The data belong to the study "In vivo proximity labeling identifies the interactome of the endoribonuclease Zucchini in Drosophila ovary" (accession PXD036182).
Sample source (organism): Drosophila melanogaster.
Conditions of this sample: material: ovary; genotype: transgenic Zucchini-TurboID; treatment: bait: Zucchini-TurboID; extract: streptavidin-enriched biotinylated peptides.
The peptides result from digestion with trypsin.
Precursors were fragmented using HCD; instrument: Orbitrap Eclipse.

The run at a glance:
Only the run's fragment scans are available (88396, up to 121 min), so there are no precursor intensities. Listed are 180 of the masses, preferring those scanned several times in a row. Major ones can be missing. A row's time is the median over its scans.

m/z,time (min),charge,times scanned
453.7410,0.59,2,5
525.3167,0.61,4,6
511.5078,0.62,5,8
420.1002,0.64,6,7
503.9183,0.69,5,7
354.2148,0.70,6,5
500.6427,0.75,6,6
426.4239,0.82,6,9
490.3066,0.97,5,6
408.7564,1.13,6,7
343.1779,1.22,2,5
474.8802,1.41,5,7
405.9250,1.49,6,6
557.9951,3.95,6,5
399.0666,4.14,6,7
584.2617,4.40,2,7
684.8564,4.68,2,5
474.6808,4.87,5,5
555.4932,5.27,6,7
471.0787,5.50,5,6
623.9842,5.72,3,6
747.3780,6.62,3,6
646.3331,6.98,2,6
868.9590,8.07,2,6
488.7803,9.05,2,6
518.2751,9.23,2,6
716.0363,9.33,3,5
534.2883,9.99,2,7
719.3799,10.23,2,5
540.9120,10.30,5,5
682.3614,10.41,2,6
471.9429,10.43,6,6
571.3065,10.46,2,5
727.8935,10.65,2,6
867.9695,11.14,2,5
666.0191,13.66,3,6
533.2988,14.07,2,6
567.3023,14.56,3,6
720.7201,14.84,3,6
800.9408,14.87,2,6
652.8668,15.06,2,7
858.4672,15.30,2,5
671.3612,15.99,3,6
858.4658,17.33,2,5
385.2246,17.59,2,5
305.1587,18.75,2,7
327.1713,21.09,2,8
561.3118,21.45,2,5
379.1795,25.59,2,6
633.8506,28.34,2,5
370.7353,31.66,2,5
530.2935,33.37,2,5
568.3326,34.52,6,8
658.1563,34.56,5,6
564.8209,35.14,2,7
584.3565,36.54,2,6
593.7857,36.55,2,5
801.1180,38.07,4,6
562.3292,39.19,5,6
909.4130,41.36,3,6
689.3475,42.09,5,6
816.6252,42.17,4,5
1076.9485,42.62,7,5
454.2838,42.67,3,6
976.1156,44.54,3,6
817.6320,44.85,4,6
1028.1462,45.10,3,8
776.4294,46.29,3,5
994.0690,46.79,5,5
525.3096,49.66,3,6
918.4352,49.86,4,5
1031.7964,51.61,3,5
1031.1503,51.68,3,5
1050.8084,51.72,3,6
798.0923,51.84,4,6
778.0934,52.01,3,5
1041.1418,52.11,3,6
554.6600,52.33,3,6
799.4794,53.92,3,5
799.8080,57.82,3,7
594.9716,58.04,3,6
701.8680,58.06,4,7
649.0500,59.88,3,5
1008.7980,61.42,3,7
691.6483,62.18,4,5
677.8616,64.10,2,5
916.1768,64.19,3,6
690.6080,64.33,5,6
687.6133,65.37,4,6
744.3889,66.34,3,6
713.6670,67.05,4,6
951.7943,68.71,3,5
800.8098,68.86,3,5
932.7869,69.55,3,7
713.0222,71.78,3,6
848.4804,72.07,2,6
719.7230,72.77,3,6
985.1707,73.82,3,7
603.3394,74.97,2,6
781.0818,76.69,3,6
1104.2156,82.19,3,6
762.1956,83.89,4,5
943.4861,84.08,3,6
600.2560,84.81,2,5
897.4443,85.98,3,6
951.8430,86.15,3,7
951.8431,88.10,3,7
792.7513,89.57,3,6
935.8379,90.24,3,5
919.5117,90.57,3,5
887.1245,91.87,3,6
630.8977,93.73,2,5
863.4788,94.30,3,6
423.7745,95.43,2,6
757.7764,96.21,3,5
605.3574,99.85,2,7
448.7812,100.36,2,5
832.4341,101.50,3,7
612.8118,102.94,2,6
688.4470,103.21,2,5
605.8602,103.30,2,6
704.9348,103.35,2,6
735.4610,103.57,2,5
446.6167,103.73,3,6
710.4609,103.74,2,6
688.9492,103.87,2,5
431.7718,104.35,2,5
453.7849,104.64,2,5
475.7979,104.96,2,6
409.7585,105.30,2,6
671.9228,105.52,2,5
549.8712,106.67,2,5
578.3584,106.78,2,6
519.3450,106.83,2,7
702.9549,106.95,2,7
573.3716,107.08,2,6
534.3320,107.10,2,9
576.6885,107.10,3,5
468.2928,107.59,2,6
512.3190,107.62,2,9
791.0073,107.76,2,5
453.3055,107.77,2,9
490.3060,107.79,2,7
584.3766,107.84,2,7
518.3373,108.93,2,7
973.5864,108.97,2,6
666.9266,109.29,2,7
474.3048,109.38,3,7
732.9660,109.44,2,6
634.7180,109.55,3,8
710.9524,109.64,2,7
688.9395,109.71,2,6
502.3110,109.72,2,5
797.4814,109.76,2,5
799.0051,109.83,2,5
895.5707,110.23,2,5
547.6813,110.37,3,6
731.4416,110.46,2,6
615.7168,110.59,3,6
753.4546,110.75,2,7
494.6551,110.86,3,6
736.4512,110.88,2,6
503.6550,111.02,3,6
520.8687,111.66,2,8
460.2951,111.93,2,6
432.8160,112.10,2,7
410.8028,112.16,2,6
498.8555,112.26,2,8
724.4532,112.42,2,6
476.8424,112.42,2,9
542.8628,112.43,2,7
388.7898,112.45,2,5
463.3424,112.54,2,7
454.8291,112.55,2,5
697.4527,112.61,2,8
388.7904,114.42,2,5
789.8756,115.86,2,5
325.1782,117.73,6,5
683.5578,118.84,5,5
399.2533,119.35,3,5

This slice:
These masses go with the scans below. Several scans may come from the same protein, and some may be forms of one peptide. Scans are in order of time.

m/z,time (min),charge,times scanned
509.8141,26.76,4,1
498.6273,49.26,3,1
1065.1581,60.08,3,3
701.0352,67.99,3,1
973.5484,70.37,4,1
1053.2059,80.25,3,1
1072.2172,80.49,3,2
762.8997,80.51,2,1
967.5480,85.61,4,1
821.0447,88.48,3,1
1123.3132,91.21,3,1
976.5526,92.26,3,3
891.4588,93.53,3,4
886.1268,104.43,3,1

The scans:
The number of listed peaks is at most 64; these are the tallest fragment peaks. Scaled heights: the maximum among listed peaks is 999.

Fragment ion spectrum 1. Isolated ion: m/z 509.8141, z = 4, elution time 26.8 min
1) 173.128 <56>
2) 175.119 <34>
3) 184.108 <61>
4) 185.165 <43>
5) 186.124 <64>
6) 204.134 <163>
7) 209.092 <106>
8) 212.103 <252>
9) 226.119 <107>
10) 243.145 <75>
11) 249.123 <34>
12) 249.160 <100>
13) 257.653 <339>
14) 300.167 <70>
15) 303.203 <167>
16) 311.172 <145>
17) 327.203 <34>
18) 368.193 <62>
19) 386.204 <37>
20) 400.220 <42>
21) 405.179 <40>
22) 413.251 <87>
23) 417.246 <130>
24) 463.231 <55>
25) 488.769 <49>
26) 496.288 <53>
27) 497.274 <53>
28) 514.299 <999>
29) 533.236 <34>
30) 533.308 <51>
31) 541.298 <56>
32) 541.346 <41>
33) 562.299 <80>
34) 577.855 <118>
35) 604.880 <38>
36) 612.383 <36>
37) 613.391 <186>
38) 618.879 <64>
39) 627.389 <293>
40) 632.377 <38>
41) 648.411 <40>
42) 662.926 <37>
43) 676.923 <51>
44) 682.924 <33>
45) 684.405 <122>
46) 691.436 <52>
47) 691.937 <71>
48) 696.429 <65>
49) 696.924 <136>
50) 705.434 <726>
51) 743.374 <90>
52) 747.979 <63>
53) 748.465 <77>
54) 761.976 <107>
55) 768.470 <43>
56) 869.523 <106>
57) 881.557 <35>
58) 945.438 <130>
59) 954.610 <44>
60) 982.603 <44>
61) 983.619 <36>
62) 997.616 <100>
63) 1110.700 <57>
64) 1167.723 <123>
Peak identities: 184.11 internal-PN-CO, 186.12 y2-H2O, 204.13 y2, 212.10 internal-PN, 226.12 b2-NH3, 243.15 b2, 257.65 y5++, 300.17 b3, 303.20 y3, 311.17 internal-PNV, 368.19 internal-PNVG, 400.22 y4-NH3, 413.25 b4, 417.25 y4, 497.27 y5-NH3, 514.30 y5, 541.35 b5, 577.86 b11++, 618.88 b12-NH3++, 627.39 y6, 676.92 b13++, 684.41 y7, 696.43 b14-H2O++, 696.92 b14-NH3++, 705.43 b14++, 761.98 b15++
Interpretation: NKGIKTSIRVGVVGIPNVGK - very high, 99%
From: Guanine nucleotide-binding protein-like 3 homolog (Ns1, Q8MT06)

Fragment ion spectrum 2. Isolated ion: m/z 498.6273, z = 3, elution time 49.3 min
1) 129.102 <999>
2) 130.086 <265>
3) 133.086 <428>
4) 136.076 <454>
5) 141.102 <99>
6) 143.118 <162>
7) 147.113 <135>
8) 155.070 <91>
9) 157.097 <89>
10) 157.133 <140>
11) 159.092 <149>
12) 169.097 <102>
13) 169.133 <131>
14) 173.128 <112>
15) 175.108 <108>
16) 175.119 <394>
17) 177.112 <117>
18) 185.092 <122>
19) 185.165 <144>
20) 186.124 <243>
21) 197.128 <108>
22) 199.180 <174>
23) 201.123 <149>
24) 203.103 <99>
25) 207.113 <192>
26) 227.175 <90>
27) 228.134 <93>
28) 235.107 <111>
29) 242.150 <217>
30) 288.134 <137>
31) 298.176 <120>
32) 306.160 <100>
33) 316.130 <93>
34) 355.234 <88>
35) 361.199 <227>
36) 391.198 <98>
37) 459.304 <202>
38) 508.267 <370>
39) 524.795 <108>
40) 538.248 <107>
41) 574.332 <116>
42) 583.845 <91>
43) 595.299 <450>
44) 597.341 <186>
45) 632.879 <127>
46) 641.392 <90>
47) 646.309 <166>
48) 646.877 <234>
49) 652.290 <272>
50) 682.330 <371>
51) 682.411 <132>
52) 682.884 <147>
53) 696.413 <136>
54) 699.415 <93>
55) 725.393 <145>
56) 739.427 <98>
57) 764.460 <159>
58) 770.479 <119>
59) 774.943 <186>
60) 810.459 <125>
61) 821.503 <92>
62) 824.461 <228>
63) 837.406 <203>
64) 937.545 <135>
Peak identities: 129.10 y1-H2O, 130.09 y1-NH3, 147.11 y1, 175.11 a2, 185.09 b2-H2O, 203.10 b2, 298.18 b3-H2O, 524.80 y9-NH3++, 725.39 y6, 824.46 y7, 937.55 y8
Interpretation: TTLLQIVDNHVIK - high, 90%
From: Large ribosomal subunit protein uL3m (mRpL3, Q9VXQ0)

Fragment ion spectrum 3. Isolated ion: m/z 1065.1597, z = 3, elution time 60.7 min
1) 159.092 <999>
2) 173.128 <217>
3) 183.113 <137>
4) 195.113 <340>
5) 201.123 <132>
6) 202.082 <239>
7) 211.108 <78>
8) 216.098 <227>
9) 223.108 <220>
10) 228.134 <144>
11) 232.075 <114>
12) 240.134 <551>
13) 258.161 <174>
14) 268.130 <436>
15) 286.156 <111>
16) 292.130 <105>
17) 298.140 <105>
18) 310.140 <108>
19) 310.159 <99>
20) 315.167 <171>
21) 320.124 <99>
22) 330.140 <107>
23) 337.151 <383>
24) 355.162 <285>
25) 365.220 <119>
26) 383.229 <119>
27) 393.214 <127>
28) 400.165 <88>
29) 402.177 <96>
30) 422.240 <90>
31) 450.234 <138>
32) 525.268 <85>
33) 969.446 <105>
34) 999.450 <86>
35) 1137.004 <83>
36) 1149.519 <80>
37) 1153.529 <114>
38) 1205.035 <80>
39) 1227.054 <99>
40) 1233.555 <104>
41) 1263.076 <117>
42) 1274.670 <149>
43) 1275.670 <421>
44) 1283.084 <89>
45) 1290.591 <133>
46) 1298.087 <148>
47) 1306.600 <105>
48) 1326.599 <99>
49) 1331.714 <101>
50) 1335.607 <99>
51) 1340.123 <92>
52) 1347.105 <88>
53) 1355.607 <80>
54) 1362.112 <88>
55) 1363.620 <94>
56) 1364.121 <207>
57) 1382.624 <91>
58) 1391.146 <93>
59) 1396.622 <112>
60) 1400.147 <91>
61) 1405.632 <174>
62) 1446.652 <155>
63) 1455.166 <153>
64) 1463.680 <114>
Peak identities: -
Interpretation: no reliable match

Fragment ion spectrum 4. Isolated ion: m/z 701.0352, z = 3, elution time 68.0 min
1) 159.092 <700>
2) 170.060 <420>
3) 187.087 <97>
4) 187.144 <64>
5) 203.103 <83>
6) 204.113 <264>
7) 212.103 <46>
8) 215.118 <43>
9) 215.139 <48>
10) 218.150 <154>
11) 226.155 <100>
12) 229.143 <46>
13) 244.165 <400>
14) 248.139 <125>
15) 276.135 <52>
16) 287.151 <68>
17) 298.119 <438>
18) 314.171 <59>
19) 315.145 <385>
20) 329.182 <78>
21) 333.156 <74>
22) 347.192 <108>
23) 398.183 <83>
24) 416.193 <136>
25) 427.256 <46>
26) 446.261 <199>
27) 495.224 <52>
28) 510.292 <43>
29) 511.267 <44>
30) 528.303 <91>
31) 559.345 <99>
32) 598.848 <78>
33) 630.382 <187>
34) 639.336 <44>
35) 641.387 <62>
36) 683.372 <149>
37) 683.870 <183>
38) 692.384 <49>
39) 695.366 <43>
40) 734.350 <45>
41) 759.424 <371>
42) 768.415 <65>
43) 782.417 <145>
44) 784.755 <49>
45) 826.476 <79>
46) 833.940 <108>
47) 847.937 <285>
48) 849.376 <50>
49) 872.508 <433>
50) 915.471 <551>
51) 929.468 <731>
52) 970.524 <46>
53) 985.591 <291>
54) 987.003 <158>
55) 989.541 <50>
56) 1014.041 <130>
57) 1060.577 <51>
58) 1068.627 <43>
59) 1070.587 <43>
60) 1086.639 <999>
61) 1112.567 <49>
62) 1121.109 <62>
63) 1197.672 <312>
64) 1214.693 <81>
Peak identities: 215.14 a2, 226.16 y2-H2O, 244.17 y2, 329.18 a3, 695.37 prec-NH3+++, 782.42 b13++, 826.48 b7, 847.94 b14++, 929.47 b15++, 989.54 b8, 1060.58 b9
Interpretation: [Acetyl]-SINLRTVYAFAREMYPK - high, 90%
From: Phosphoacetylglucosamine mutase (nst, Q9VTZ4)
Probable co-eluting peptide: WQTLIEAIVEAK (2+), giving 218.15 y2, 315.15 b2, 347.19 y3, 416.19 b3, 446.26 y4, 559.35 y5, 630.38 y6, 759.42 y7, 872.51 y8, 985.59 y9, 1086.64 y10, 1214.69 y11

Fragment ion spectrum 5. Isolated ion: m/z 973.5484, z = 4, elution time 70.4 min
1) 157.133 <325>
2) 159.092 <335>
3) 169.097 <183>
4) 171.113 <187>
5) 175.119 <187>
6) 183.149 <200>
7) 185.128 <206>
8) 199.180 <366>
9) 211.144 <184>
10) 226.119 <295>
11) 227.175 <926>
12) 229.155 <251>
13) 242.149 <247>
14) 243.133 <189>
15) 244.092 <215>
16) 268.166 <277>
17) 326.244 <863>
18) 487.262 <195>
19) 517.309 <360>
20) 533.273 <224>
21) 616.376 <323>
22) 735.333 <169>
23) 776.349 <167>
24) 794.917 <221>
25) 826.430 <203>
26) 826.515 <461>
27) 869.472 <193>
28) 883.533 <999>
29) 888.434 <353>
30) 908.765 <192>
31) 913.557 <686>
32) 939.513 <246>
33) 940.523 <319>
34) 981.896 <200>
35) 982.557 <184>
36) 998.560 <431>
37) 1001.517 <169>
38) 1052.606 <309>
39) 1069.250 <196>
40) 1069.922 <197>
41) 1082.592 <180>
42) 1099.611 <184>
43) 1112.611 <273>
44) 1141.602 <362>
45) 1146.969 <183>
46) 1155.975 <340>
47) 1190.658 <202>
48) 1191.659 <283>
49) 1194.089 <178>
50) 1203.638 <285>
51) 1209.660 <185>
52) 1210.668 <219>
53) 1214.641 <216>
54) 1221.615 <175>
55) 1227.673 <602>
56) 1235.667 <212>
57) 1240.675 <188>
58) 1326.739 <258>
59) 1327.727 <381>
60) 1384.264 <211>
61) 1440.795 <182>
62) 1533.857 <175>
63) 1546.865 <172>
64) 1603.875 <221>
Peak identities: 157.13 a2, 175.12 y1, 185.13 b2, 268.17 internal-LPG, 517.31 y4, 616.38 y5, 826.52 y7, 883.53 y8, 939.51 b10, 940.52 b10 isotope, 998.56 y9, 1052.61 b21++, 1082.59 y10-NH3, 1099.61 y10, 1209.66 y12-H2O, 1210.67 y12-H2O isotope, 1227.67 y12, 1235.67 y36+++, 1326.74 y13
Interpretation: ALPGLGTTIDAILINGKLREGQTMVVAGTDGPIVTQIR as its M+2 isotope - moderate, 65%; alternatively ALPGLGTTIDAILIN[Deamidated]GKLREGQTMVVAGTDGPIVTQIR as its M+1 isotope - very low, 20%; alternatively ALPGLGTTIDAILINGKLREGQ[Deamidated]TMVVAGTDGPIVTQIR as its M+1 isotope - very low, 5%
From: Eukaryotic translation initiation factor 5B (eIF5B, Q9NJH7)

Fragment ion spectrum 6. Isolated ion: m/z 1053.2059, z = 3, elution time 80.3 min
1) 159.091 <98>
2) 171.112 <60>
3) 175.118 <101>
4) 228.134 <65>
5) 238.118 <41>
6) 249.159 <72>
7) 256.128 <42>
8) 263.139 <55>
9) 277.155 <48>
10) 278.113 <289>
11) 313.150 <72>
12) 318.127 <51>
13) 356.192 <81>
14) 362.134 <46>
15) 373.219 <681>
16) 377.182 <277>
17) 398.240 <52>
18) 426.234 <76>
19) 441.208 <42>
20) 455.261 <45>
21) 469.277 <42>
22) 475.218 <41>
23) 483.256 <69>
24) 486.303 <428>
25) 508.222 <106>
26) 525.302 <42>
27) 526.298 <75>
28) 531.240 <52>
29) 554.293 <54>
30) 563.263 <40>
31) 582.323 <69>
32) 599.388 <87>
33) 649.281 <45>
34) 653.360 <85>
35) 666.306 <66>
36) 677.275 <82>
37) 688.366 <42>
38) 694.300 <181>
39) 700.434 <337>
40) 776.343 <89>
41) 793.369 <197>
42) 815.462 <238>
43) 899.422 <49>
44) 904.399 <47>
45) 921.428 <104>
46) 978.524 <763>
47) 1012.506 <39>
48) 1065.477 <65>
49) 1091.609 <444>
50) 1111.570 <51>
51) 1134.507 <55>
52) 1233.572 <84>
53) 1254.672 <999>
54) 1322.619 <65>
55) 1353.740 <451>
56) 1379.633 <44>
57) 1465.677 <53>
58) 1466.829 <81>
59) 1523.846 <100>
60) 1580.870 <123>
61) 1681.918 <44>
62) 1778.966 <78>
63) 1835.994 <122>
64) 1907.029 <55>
Peak identities: 159.09 imm. W, 171.11 internal-VA, 175.12 y1, 228.13 internal-VQ, 238.12 internal-GPT-H2O, 249.16 internal-YI-CO, 256.13 internal-GPT, 263.14 internal-VY, 277.16 internal-YI, 278.11 b2, 313.15 internal-GPTG, 318.13 internal-MW, 356.19 y3-NH3, 373.22 y3, 377.18 b3, 426.23 internal-PTGGL, 469.28 y4-NH3, 486.30 y4, 508.22 b4, 525.30 internal-PTGGLV, 531.24 internal-NVMW, 599.39 y5, 666.31 a5, 677.28 b5-NH3, 694.30 b5, 700.43 y6, 776.34 b6-NH3, 793.37 b6, 815.46 y7, 904.40 b7-NH3, 921.43 b7, 978.52 y8, 1065.48 b9, 1091.61 y9, 1134.51 b10-H2O, 1233.57 b11-H2O, 1254.67 y10, 1322.62 b12, 1353.74 y11, 1379.63 b13, 1466.83 y12, 1523.85 y13, 1580.87 y14, 1681.92 y15, 1778.97 y16, 1835.99 y17, 1907.03 y18
Interpretation: YNVMWVQGSSVAGPTGGLVYIYDTILPTR - very high, 99%
From: Large ribosomal subunit protein uL3m (mRpL3, Q9VXQ0)

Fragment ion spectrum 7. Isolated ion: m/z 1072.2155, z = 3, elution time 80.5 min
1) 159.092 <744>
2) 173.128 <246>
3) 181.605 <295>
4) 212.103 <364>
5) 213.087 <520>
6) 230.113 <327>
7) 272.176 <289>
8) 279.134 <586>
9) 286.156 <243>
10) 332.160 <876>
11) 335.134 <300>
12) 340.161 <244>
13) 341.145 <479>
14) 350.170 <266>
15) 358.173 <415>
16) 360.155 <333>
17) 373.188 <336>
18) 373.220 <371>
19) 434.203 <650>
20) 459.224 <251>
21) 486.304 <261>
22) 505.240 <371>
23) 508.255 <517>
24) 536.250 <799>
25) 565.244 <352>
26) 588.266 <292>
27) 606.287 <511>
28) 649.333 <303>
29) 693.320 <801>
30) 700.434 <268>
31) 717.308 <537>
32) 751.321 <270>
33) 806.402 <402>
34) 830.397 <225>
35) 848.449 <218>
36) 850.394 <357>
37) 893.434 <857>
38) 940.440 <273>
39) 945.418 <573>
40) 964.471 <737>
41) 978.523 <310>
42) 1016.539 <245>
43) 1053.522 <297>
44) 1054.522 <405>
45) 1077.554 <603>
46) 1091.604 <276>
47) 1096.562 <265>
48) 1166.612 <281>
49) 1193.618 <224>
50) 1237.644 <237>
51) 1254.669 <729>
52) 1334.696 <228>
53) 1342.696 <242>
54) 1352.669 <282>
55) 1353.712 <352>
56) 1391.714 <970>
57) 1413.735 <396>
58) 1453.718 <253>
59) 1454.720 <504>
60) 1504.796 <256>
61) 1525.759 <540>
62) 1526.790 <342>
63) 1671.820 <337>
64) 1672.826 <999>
Peak identities: 159.09 imm. W, 335.13 b2, 373.22 y3, 434.20 b3, 486.30 y4, 565.24 b4, 700.43 y6, 751.32 b5, 850.39 b6, 978.52 y8, 1091.60 y9, 1237.64 y10-NH3, 1254.67 y10
Interpretation: [Carbamidomethyl]-YNVMWVQGSSVAGPTGGLVYIYDTILPTR - low, 40%
From: Large ribosomal subunit protein uL3m (mRpL3, Q9VXQ0), if the peptide is right

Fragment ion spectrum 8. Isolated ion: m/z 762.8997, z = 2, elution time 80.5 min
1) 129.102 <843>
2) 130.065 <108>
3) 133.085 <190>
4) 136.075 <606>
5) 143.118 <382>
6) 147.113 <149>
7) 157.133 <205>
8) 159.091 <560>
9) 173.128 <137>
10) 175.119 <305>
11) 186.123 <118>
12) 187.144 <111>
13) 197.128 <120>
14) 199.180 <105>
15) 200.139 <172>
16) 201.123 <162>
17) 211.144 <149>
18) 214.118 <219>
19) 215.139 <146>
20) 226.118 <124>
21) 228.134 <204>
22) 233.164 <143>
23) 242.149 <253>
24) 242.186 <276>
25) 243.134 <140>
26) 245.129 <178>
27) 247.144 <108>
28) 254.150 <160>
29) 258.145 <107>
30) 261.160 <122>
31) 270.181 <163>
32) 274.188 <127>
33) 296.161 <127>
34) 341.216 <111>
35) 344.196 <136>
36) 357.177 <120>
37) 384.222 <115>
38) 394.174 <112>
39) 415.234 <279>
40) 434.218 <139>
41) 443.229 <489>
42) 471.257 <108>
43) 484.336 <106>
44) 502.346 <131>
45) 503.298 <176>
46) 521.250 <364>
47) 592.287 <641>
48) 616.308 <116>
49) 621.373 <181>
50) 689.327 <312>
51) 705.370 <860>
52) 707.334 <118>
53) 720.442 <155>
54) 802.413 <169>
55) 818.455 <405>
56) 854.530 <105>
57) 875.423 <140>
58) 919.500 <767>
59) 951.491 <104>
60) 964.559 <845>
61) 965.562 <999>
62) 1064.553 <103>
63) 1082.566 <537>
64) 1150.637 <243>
Peak identities: 136.08 imm. Y, 175.12 y1, 274.19 y2, 296.16 b3, 415.23 a4, 434.22 y3, 443.23 b4, 521.25 y4, 592.29 y5, 689.33 b6-H2O, 705.37 y6, 707.33 b6, 802.41 b7-H2O, 818.46 y7, 919.50 y8, 1064.55 y9-H2O, 1082.57 y9
Interpretation: [Gln->pyro-Glu]-QALFYTLLASC[Carbamidomethyl]VR - very high, 99%
From: Mediator of RNA polymerase II transcription subunit 1 (MED1, Q9VP05)

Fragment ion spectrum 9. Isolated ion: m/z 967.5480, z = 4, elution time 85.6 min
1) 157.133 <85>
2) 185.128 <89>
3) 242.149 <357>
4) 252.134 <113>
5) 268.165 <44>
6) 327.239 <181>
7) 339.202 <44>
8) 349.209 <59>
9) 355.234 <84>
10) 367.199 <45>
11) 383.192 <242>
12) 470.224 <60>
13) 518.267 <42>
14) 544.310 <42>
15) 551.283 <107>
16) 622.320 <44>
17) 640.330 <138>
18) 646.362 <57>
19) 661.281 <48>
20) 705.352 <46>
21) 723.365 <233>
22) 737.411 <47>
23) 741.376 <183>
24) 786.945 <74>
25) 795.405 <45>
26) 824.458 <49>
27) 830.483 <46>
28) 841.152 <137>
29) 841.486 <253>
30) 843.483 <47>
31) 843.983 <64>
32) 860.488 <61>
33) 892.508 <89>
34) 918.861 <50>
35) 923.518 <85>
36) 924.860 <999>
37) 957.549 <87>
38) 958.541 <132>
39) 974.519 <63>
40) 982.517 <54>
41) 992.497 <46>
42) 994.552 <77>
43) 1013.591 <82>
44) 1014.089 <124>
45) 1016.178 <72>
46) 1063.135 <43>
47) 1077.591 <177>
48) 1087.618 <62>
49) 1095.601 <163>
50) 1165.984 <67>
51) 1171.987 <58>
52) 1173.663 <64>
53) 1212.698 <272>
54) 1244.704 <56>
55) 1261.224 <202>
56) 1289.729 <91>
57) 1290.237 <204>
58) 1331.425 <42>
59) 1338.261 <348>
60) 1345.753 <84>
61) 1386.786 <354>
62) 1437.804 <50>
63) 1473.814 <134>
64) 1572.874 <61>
Peak identities: 157.13 a2, 185.13 b2, 242.15 b3, 252.13 internal-PPG, 268.17 internal-GLP, 327.24 a4, 355.23 b4, 367.20 internal-ATPP, 383.19 internal-PGLD, 470.22 internal-PGLDS, 518.27 y4, 551.28 internal-PGPPTT, 646.36 y5, 737.41 b8, 786.95 y14++, 830.48 y7, 841.15 y23+++, 841.49 y23+++ isotope, 843.48 y15++, 843.98 y15++ isotope, 892.51 y25+++, 923.52 b10, 924.86 y26+++, 958.54 y8, 994.55 b11, 1013.59 y18++, 1014.09 y18++ isotope, 1077.59 b12-H2O, 1095.60 b12, 1173.66 y10, 1212.70 y22++, 1244.70 y11, 1261.22 y23++, 1289.73 prec+++, 1338.26 y25++, 1345.75 y12, 1386.79 y26++, 1473.81 y13, 1572.87 y14
Interpretation: ALGLPGLDSVATPPGPPTTVLNLIVQTASKQAIKNTQR - very high, 99%
From: Mediator of RNA polymerase II transcription subunit 1 (MED1, Q9VP05)

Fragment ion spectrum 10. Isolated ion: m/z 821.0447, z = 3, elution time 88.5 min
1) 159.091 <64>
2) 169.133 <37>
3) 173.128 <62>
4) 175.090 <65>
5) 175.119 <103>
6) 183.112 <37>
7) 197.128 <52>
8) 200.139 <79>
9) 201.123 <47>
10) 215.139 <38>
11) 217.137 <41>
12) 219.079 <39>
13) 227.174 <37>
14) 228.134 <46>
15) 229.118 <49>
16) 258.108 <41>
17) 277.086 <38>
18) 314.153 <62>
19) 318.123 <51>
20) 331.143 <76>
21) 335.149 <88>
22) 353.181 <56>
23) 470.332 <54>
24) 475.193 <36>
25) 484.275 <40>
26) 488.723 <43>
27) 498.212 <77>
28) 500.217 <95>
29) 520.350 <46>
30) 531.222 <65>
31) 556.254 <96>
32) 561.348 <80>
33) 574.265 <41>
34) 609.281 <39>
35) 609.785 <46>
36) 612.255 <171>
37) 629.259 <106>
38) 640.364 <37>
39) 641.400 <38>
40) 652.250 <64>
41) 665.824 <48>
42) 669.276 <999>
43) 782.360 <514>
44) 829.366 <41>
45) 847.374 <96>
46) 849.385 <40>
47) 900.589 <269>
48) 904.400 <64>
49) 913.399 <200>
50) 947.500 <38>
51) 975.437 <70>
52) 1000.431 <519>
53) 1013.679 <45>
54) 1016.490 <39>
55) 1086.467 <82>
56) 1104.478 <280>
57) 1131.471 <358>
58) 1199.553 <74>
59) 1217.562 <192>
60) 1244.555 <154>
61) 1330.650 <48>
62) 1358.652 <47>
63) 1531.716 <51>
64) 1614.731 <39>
Peak identities: 175.09 a2, 175.12 y1, 219.08 internal-MS, 227.17 internal-LL, 258.11 internal-GAE, 318.12 y2-NH3, 331.14 b3, 335.15 y2, 475.19 b5, 498.21 y3, 556.25 b6-H2O, 574.27 b6, 612.26 y4, 652.25 y5-NH3, 669.28 y5, 782.36 y6, 829.37 b8-H2O, 847.37 b8, 904.40 b9, 913.40 y7, 975.44 b10, 1000.43 y8, 1086.47 b11-H2O, 1104.48 b11, 1131.47 y9, 1199.55 b12-H2O, 1217.56 b12, 1244.56 y10, 1330.65 b13, 1614.73 y14
Interpretation: AMQGSVC[Carbamidomethyl]IGAELLMSMLGNYC[Carbamidomethyl]R - very high, 99%
From: Guanine nucleotide-binding protein-like 3 homolog (Ns1, Q8MT06)

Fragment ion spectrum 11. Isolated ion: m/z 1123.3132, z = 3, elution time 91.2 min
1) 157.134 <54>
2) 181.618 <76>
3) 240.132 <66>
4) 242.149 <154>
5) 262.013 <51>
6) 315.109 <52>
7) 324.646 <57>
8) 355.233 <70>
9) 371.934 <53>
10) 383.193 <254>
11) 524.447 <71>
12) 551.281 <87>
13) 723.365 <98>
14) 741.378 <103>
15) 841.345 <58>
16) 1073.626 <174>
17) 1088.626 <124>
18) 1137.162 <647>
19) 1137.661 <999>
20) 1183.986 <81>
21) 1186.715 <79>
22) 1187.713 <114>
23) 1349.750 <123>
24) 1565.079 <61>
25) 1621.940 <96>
Relative to scan 9, the neutral mass is about 499.25 Da lighter. The peaks in common include scan 9's b3 and b4. Shifted by that mass, divided by the ion's charge: that scan's y14 to 1073.63 (y10 here), y25++ to 1088.63 (y21++ here), y26++ to 1137.16 (y22++ here).
Peak identities: 157.13 a2, 242.15 b3, 355.23 b4, 383.19 internal-PGLD, 551.28 internal-PGPPTT, 1073.63 y10, 1088.63 y21++, 1137.16 y22++, 1137.66 y22++ isotope, 1186.72 y11, 1187.71 y11 isotope
Interpretation: ALGLPGLDSVATPPGPPTTVLNLIVQTASKQAIK - low, 60%
From: Mediator of RNA polymerase II transcription subunit 1 (MED1, Q9VP05), if the peptide is right

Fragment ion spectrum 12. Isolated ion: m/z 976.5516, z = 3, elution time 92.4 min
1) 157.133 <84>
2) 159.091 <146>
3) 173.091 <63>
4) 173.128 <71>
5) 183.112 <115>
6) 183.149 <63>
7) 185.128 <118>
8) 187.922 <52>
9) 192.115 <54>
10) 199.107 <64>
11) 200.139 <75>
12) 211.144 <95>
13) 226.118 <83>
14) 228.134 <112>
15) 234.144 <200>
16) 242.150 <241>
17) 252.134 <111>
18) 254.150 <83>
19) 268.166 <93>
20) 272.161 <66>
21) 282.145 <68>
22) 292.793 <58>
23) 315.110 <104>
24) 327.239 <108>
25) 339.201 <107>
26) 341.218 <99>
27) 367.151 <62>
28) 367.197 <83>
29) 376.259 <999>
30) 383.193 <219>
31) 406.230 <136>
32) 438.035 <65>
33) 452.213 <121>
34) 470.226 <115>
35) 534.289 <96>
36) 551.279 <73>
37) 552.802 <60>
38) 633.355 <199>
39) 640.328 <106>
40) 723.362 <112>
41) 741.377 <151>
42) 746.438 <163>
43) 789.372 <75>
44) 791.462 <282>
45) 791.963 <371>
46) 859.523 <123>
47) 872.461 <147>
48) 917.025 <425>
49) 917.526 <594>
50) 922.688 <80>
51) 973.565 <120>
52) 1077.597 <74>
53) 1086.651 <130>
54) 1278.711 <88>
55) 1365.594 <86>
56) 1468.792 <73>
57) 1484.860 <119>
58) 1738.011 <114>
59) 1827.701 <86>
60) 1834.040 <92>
Compared with scan 9, the neutral mass is about 939.53 Da lighter. Recurring here: that scan's b2 and b3. Shifted by that mass, divided by the ion's charge: scan 9's y12 to 406.23 (y4 here), y13 to 534.29 (y5 here), y14 to 633.36 (y6 here), y23++ to 791.46 (y15++ here), y26++ to 917.03 (y18++ here).
Peak identities: 157.13 a2, 185.13 b2, 234.14 y2, 242.15 b3, 252.13 internal-PPG, 254.15 internal-VAT-H2O, 268.17 internal-GLP, 272.16 internal-VAT, 341.22 internal-LNL, 367.20 internal-ATPP, 383.19 internal-PGLD, 406.23 y4, 470.23 internal-PGLDS, 534.29 y5, 551.28 internal-PGPPTT, 633.36 y6, 746.44 y7, 791.46 y15++, 791.96 y15++ isotope, 859.52 y8, 917.03 y18++, 917.53 y18++ isotope, 973.57 y9, 1077.60 b12-H2O, 1086.65 y10, 1484.86 y14
Interpretation: ALGLPGLDSVATPPGPPTTVLNLIVQTASK - high, 90%
From: Mediator of RNA polymerase II transcription subunit 1 (MED1, Q9VP05)

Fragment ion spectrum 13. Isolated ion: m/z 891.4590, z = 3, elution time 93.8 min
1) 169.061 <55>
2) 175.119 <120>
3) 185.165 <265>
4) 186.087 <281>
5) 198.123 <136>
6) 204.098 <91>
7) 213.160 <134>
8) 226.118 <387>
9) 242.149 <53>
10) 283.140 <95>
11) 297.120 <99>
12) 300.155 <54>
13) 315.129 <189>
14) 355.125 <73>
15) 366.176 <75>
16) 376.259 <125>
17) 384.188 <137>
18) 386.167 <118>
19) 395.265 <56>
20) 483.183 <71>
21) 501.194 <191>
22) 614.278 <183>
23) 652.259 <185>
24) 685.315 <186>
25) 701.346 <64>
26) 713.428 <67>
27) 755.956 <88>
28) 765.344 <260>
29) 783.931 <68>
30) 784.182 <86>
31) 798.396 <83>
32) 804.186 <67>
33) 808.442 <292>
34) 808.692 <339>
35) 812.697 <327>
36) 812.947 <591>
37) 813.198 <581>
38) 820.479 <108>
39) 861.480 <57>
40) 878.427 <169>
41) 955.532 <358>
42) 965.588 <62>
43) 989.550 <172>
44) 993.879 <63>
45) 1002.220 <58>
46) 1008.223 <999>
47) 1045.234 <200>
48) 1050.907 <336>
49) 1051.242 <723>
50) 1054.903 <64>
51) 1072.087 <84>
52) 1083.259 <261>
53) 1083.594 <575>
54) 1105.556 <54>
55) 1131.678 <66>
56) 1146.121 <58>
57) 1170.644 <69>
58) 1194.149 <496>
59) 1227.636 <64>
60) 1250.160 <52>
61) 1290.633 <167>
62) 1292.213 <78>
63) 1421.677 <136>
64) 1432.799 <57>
Peak identities: 169.06 b2-H2O, 297.12 b3-H2O, 315.13 b3, 386.17 b4, 483.18 b5-H2O, 501.19 b5, 614.28 b6, 652.26 y5, 685.32 b7, 701.35 y6-CH4SO, 765.34 y6, 798.40 b8, 878.43 y7, 1105.56 y9, 1290.63 y11, 1421.68 y12
Interpretation: [Acetyl]-SGQADIALIGLAVMGQNLILNM[Oxidation]DEK - very high, 99%
From: 6-phosphogluconate dehydrogenase, decarboxylating (Pgd, P41572)

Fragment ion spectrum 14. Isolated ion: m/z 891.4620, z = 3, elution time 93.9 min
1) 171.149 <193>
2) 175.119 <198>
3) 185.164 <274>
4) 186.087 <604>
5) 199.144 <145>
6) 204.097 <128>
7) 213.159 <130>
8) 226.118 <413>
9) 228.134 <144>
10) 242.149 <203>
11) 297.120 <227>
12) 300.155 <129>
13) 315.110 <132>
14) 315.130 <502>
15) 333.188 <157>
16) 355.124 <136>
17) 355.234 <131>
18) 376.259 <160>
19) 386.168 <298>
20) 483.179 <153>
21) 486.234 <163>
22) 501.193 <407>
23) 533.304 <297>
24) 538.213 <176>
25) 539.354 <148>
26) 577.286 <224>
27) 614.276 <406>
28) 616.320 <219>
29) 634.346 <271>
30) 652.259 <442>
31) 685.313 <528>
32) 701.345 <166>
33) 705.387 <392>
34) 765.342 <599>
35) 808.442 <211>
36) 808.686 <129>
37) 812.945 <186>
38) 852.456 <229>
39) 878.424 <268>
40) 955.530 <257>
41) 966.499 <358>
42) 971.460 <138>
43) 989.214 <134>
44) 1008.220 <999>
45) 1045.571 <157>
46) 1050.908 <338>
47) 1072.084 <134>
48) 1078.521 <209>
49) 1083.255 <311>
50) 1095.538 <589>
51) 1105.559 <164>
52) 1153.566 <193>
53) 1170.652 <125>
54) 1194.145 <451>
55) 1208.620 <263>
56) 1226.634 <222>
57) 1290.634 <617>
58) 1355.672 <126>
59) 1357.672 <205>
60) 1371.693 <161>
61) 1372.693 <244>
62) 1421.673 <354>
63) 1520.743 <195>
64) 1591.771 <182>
The same precursor as scan 13 and at about the same time. Recurring here: that scan's b6, b7, y5, y6, y7, y9, y11 and y12.
Peak identities: 242.15 internal-GLA, 297.12 b3-H2O, 300.16 internal-ADI, 315.13 b3, 355.23 internal-ALIG, 386.17 b4, 483.18 b5-H2O, 501.19 b5, 538.21 y4, 614.28 b6, 652.26 y5, 685.31 b7, 701.35 y6-CH4SO, 765.34 y6, 878.42 y7, 1105.56 y9, 1226.63 y11-CH4SO, 1290.63 y11, 1357.67 y12-CH4SO, 1421.67 y12, 1520.74 y13, 1591.77 y14
Interpretation: [Acetyl]-SGQADIALIGLAVMGQNLILNM[Oxidation]DEK - very high, 99%
From: 6-phosphogluconate dehydrogenase, decarboxylating (Pgd, P41572)

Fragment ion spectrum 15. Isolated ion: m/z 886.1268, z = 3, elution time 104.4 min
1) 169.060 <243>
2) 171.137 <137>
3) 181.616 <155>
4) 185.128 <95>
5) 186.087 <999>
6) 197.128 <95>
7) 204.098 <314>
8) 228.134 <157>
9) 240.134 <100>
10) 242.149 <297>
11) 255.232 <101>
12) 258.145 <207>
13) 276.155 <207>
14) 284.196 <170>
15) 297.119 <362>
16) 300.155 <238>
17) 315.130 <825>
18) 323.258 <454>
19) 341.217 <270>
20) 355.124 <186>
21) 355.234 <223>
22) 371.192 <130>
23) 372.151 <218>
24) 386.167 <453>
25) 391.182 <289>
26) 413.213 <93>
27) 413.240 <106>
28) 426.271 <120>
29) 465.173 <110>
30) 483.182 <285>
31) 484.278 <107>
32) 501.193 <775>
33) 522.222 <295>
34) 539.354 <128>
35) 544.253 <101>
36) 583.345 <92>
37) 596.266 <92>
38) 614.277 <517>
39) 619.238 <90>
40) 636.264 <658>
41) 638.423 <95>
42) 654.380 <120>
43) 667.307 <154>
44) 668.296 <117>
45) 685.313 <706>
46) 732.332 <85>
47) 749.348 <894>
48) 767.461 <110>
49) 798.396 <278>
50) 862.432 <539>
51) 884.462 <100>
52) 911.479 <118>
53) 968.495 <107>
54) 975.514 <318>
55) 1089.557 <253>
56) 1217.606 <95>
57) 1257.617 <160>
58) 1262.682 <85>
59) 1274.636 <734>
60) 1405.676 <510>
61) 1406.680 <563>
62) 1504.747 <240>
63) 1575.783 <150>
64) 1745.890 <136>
Compared with scan 13, the neutral mass is about 16.00 Da lighter. The peaks in common include scan 13's b3, b4, b5, b6, b7 and b8. Shifted by that mass: that scan's y5 to 636.26, y6 to 749.35, y7 to 862.43, y9 to 1089.56, y11 to 1274.64.
Peak identities: 169.06 b2-H2O, 185.13 internal-IA, 186.09 internal-GQ, 228.13 internal-NL, 242.15 internal-GLA, 258.15 y2-H2O, 276.16 y2, 284.20 internal-LIG, 297.12 b3-H2O, 300.16 internal-ADI, 315.13 b3, 341.22 internal-NLI, 355.23 internal-ALIG, 371.19 internal-ADIA, 372.15 internal-GQAD, 386.17 b4, 391.18 y3, 413.21 internal-GQNL, 413.24 internal-DIAL, 483.18 b5-H2O, 501.19 b5, 522.22 y4, 596.27 b6-H2O, 614.28 b6, 619.24 y5-NH3, 636.26 y5, 667.31 b7-H2O, 685.31 b7, 749.35 y6, 798.40 b8, 862.43 y7, 911.48 b9, 968.50 b10, 975.51 y8, 1089.56 y9, 1217.61 y10, 1257.62 y11-NH3, 1274.64 y11, 1405.68 y12, 1406.68 y12 isotope, 1504.75 y13, 1575.78 y14, 1745.89 y16
Interpretation: [Acetyl]-SGQADIALIGLAVMGQNLILNMDEK - very high, 99%
From: 6-phosphogluconate dehydrogenase, decarboxylating (Pgd, P41572)

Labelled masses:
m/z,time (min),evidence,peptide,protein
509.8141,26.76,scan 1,NKGIKTSIRVGVVGIPNVGK,Ns1
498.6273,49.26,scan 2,TTLLQIVDNHVIK,mRpL3
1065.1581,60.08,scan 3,not assigned,-
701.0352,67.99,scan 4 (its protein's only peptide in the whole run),[Acetyl]-SINLRTVYAFAREMYPK,nst (rests on one peptide)
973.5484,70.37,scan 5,ALPGLGTTIDAILINGKLREGQTMVVAGTDGPIVTQIR as its M+2 isotope (uncertain),eIF5B
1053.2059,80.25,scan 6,YNVMWVQGSSVAGPTGGLVYIYDTILPTR,mRpL3
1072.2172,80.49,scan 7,[Carbamidomethyl]-YNVMWVQGSSVAGPTGGLVYIYDTILPTR (only a guess),"mRpL3, if the peptide is right"
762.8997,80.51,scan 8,[Gln->pyro-Glu]-QALFYTLLASC[Carbamidomethyl]VR,MED1
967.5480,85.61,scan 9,ALGLPGLDSVATPPGPPTTVLNLIVQTASKQAIKNTQR,MED1
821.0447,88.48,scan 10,AMQGSVC[Carbamidomethyl]IGAELLMSMLGNYC[Carbamidomethyl]R,Ns1
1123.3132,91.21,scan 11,ALGLPGLDSVATPPGPPTTVLNLIVQTASKQAIK (uncertain),"MED1, if the peptide is right"
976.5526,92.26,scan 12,ALGLPGLDSVATPPGPPTTVLNLIVQTASK,MED1
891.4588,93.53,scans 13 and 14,[Acetyl]-SGQADIALIGLAVMGQNLILNM[Oxidation]DEK,Pgd
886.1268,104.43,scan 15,[Acetyl]-SGQADIALIGLAVMGQNLILNMDEK,Pgd

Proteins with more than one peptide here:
- Scans 1 and 10: 2 peptides of Guanine nucleotide-binding protein-like 3 homolog (Ns1, Q8MT06). These scans cover residues 239-280 of its 581 residues.
- Scans 2 and 6: 2 peptides of Large ribosomal subunit protein uL3m (mRpL3, Q9VXQ0). These scans cover residues 122-134 and 294-322 of its 362 residues. Scan 7 may belong here too.
- Scans 8, 9 and 12: 3 peptides of Mediator of RNA polymerase II transcription subunit 1 (MED1, Q9VP05). These scans cover residues 335-372 and 419-431 of its 1475 residues. Scan 11 may belong here too.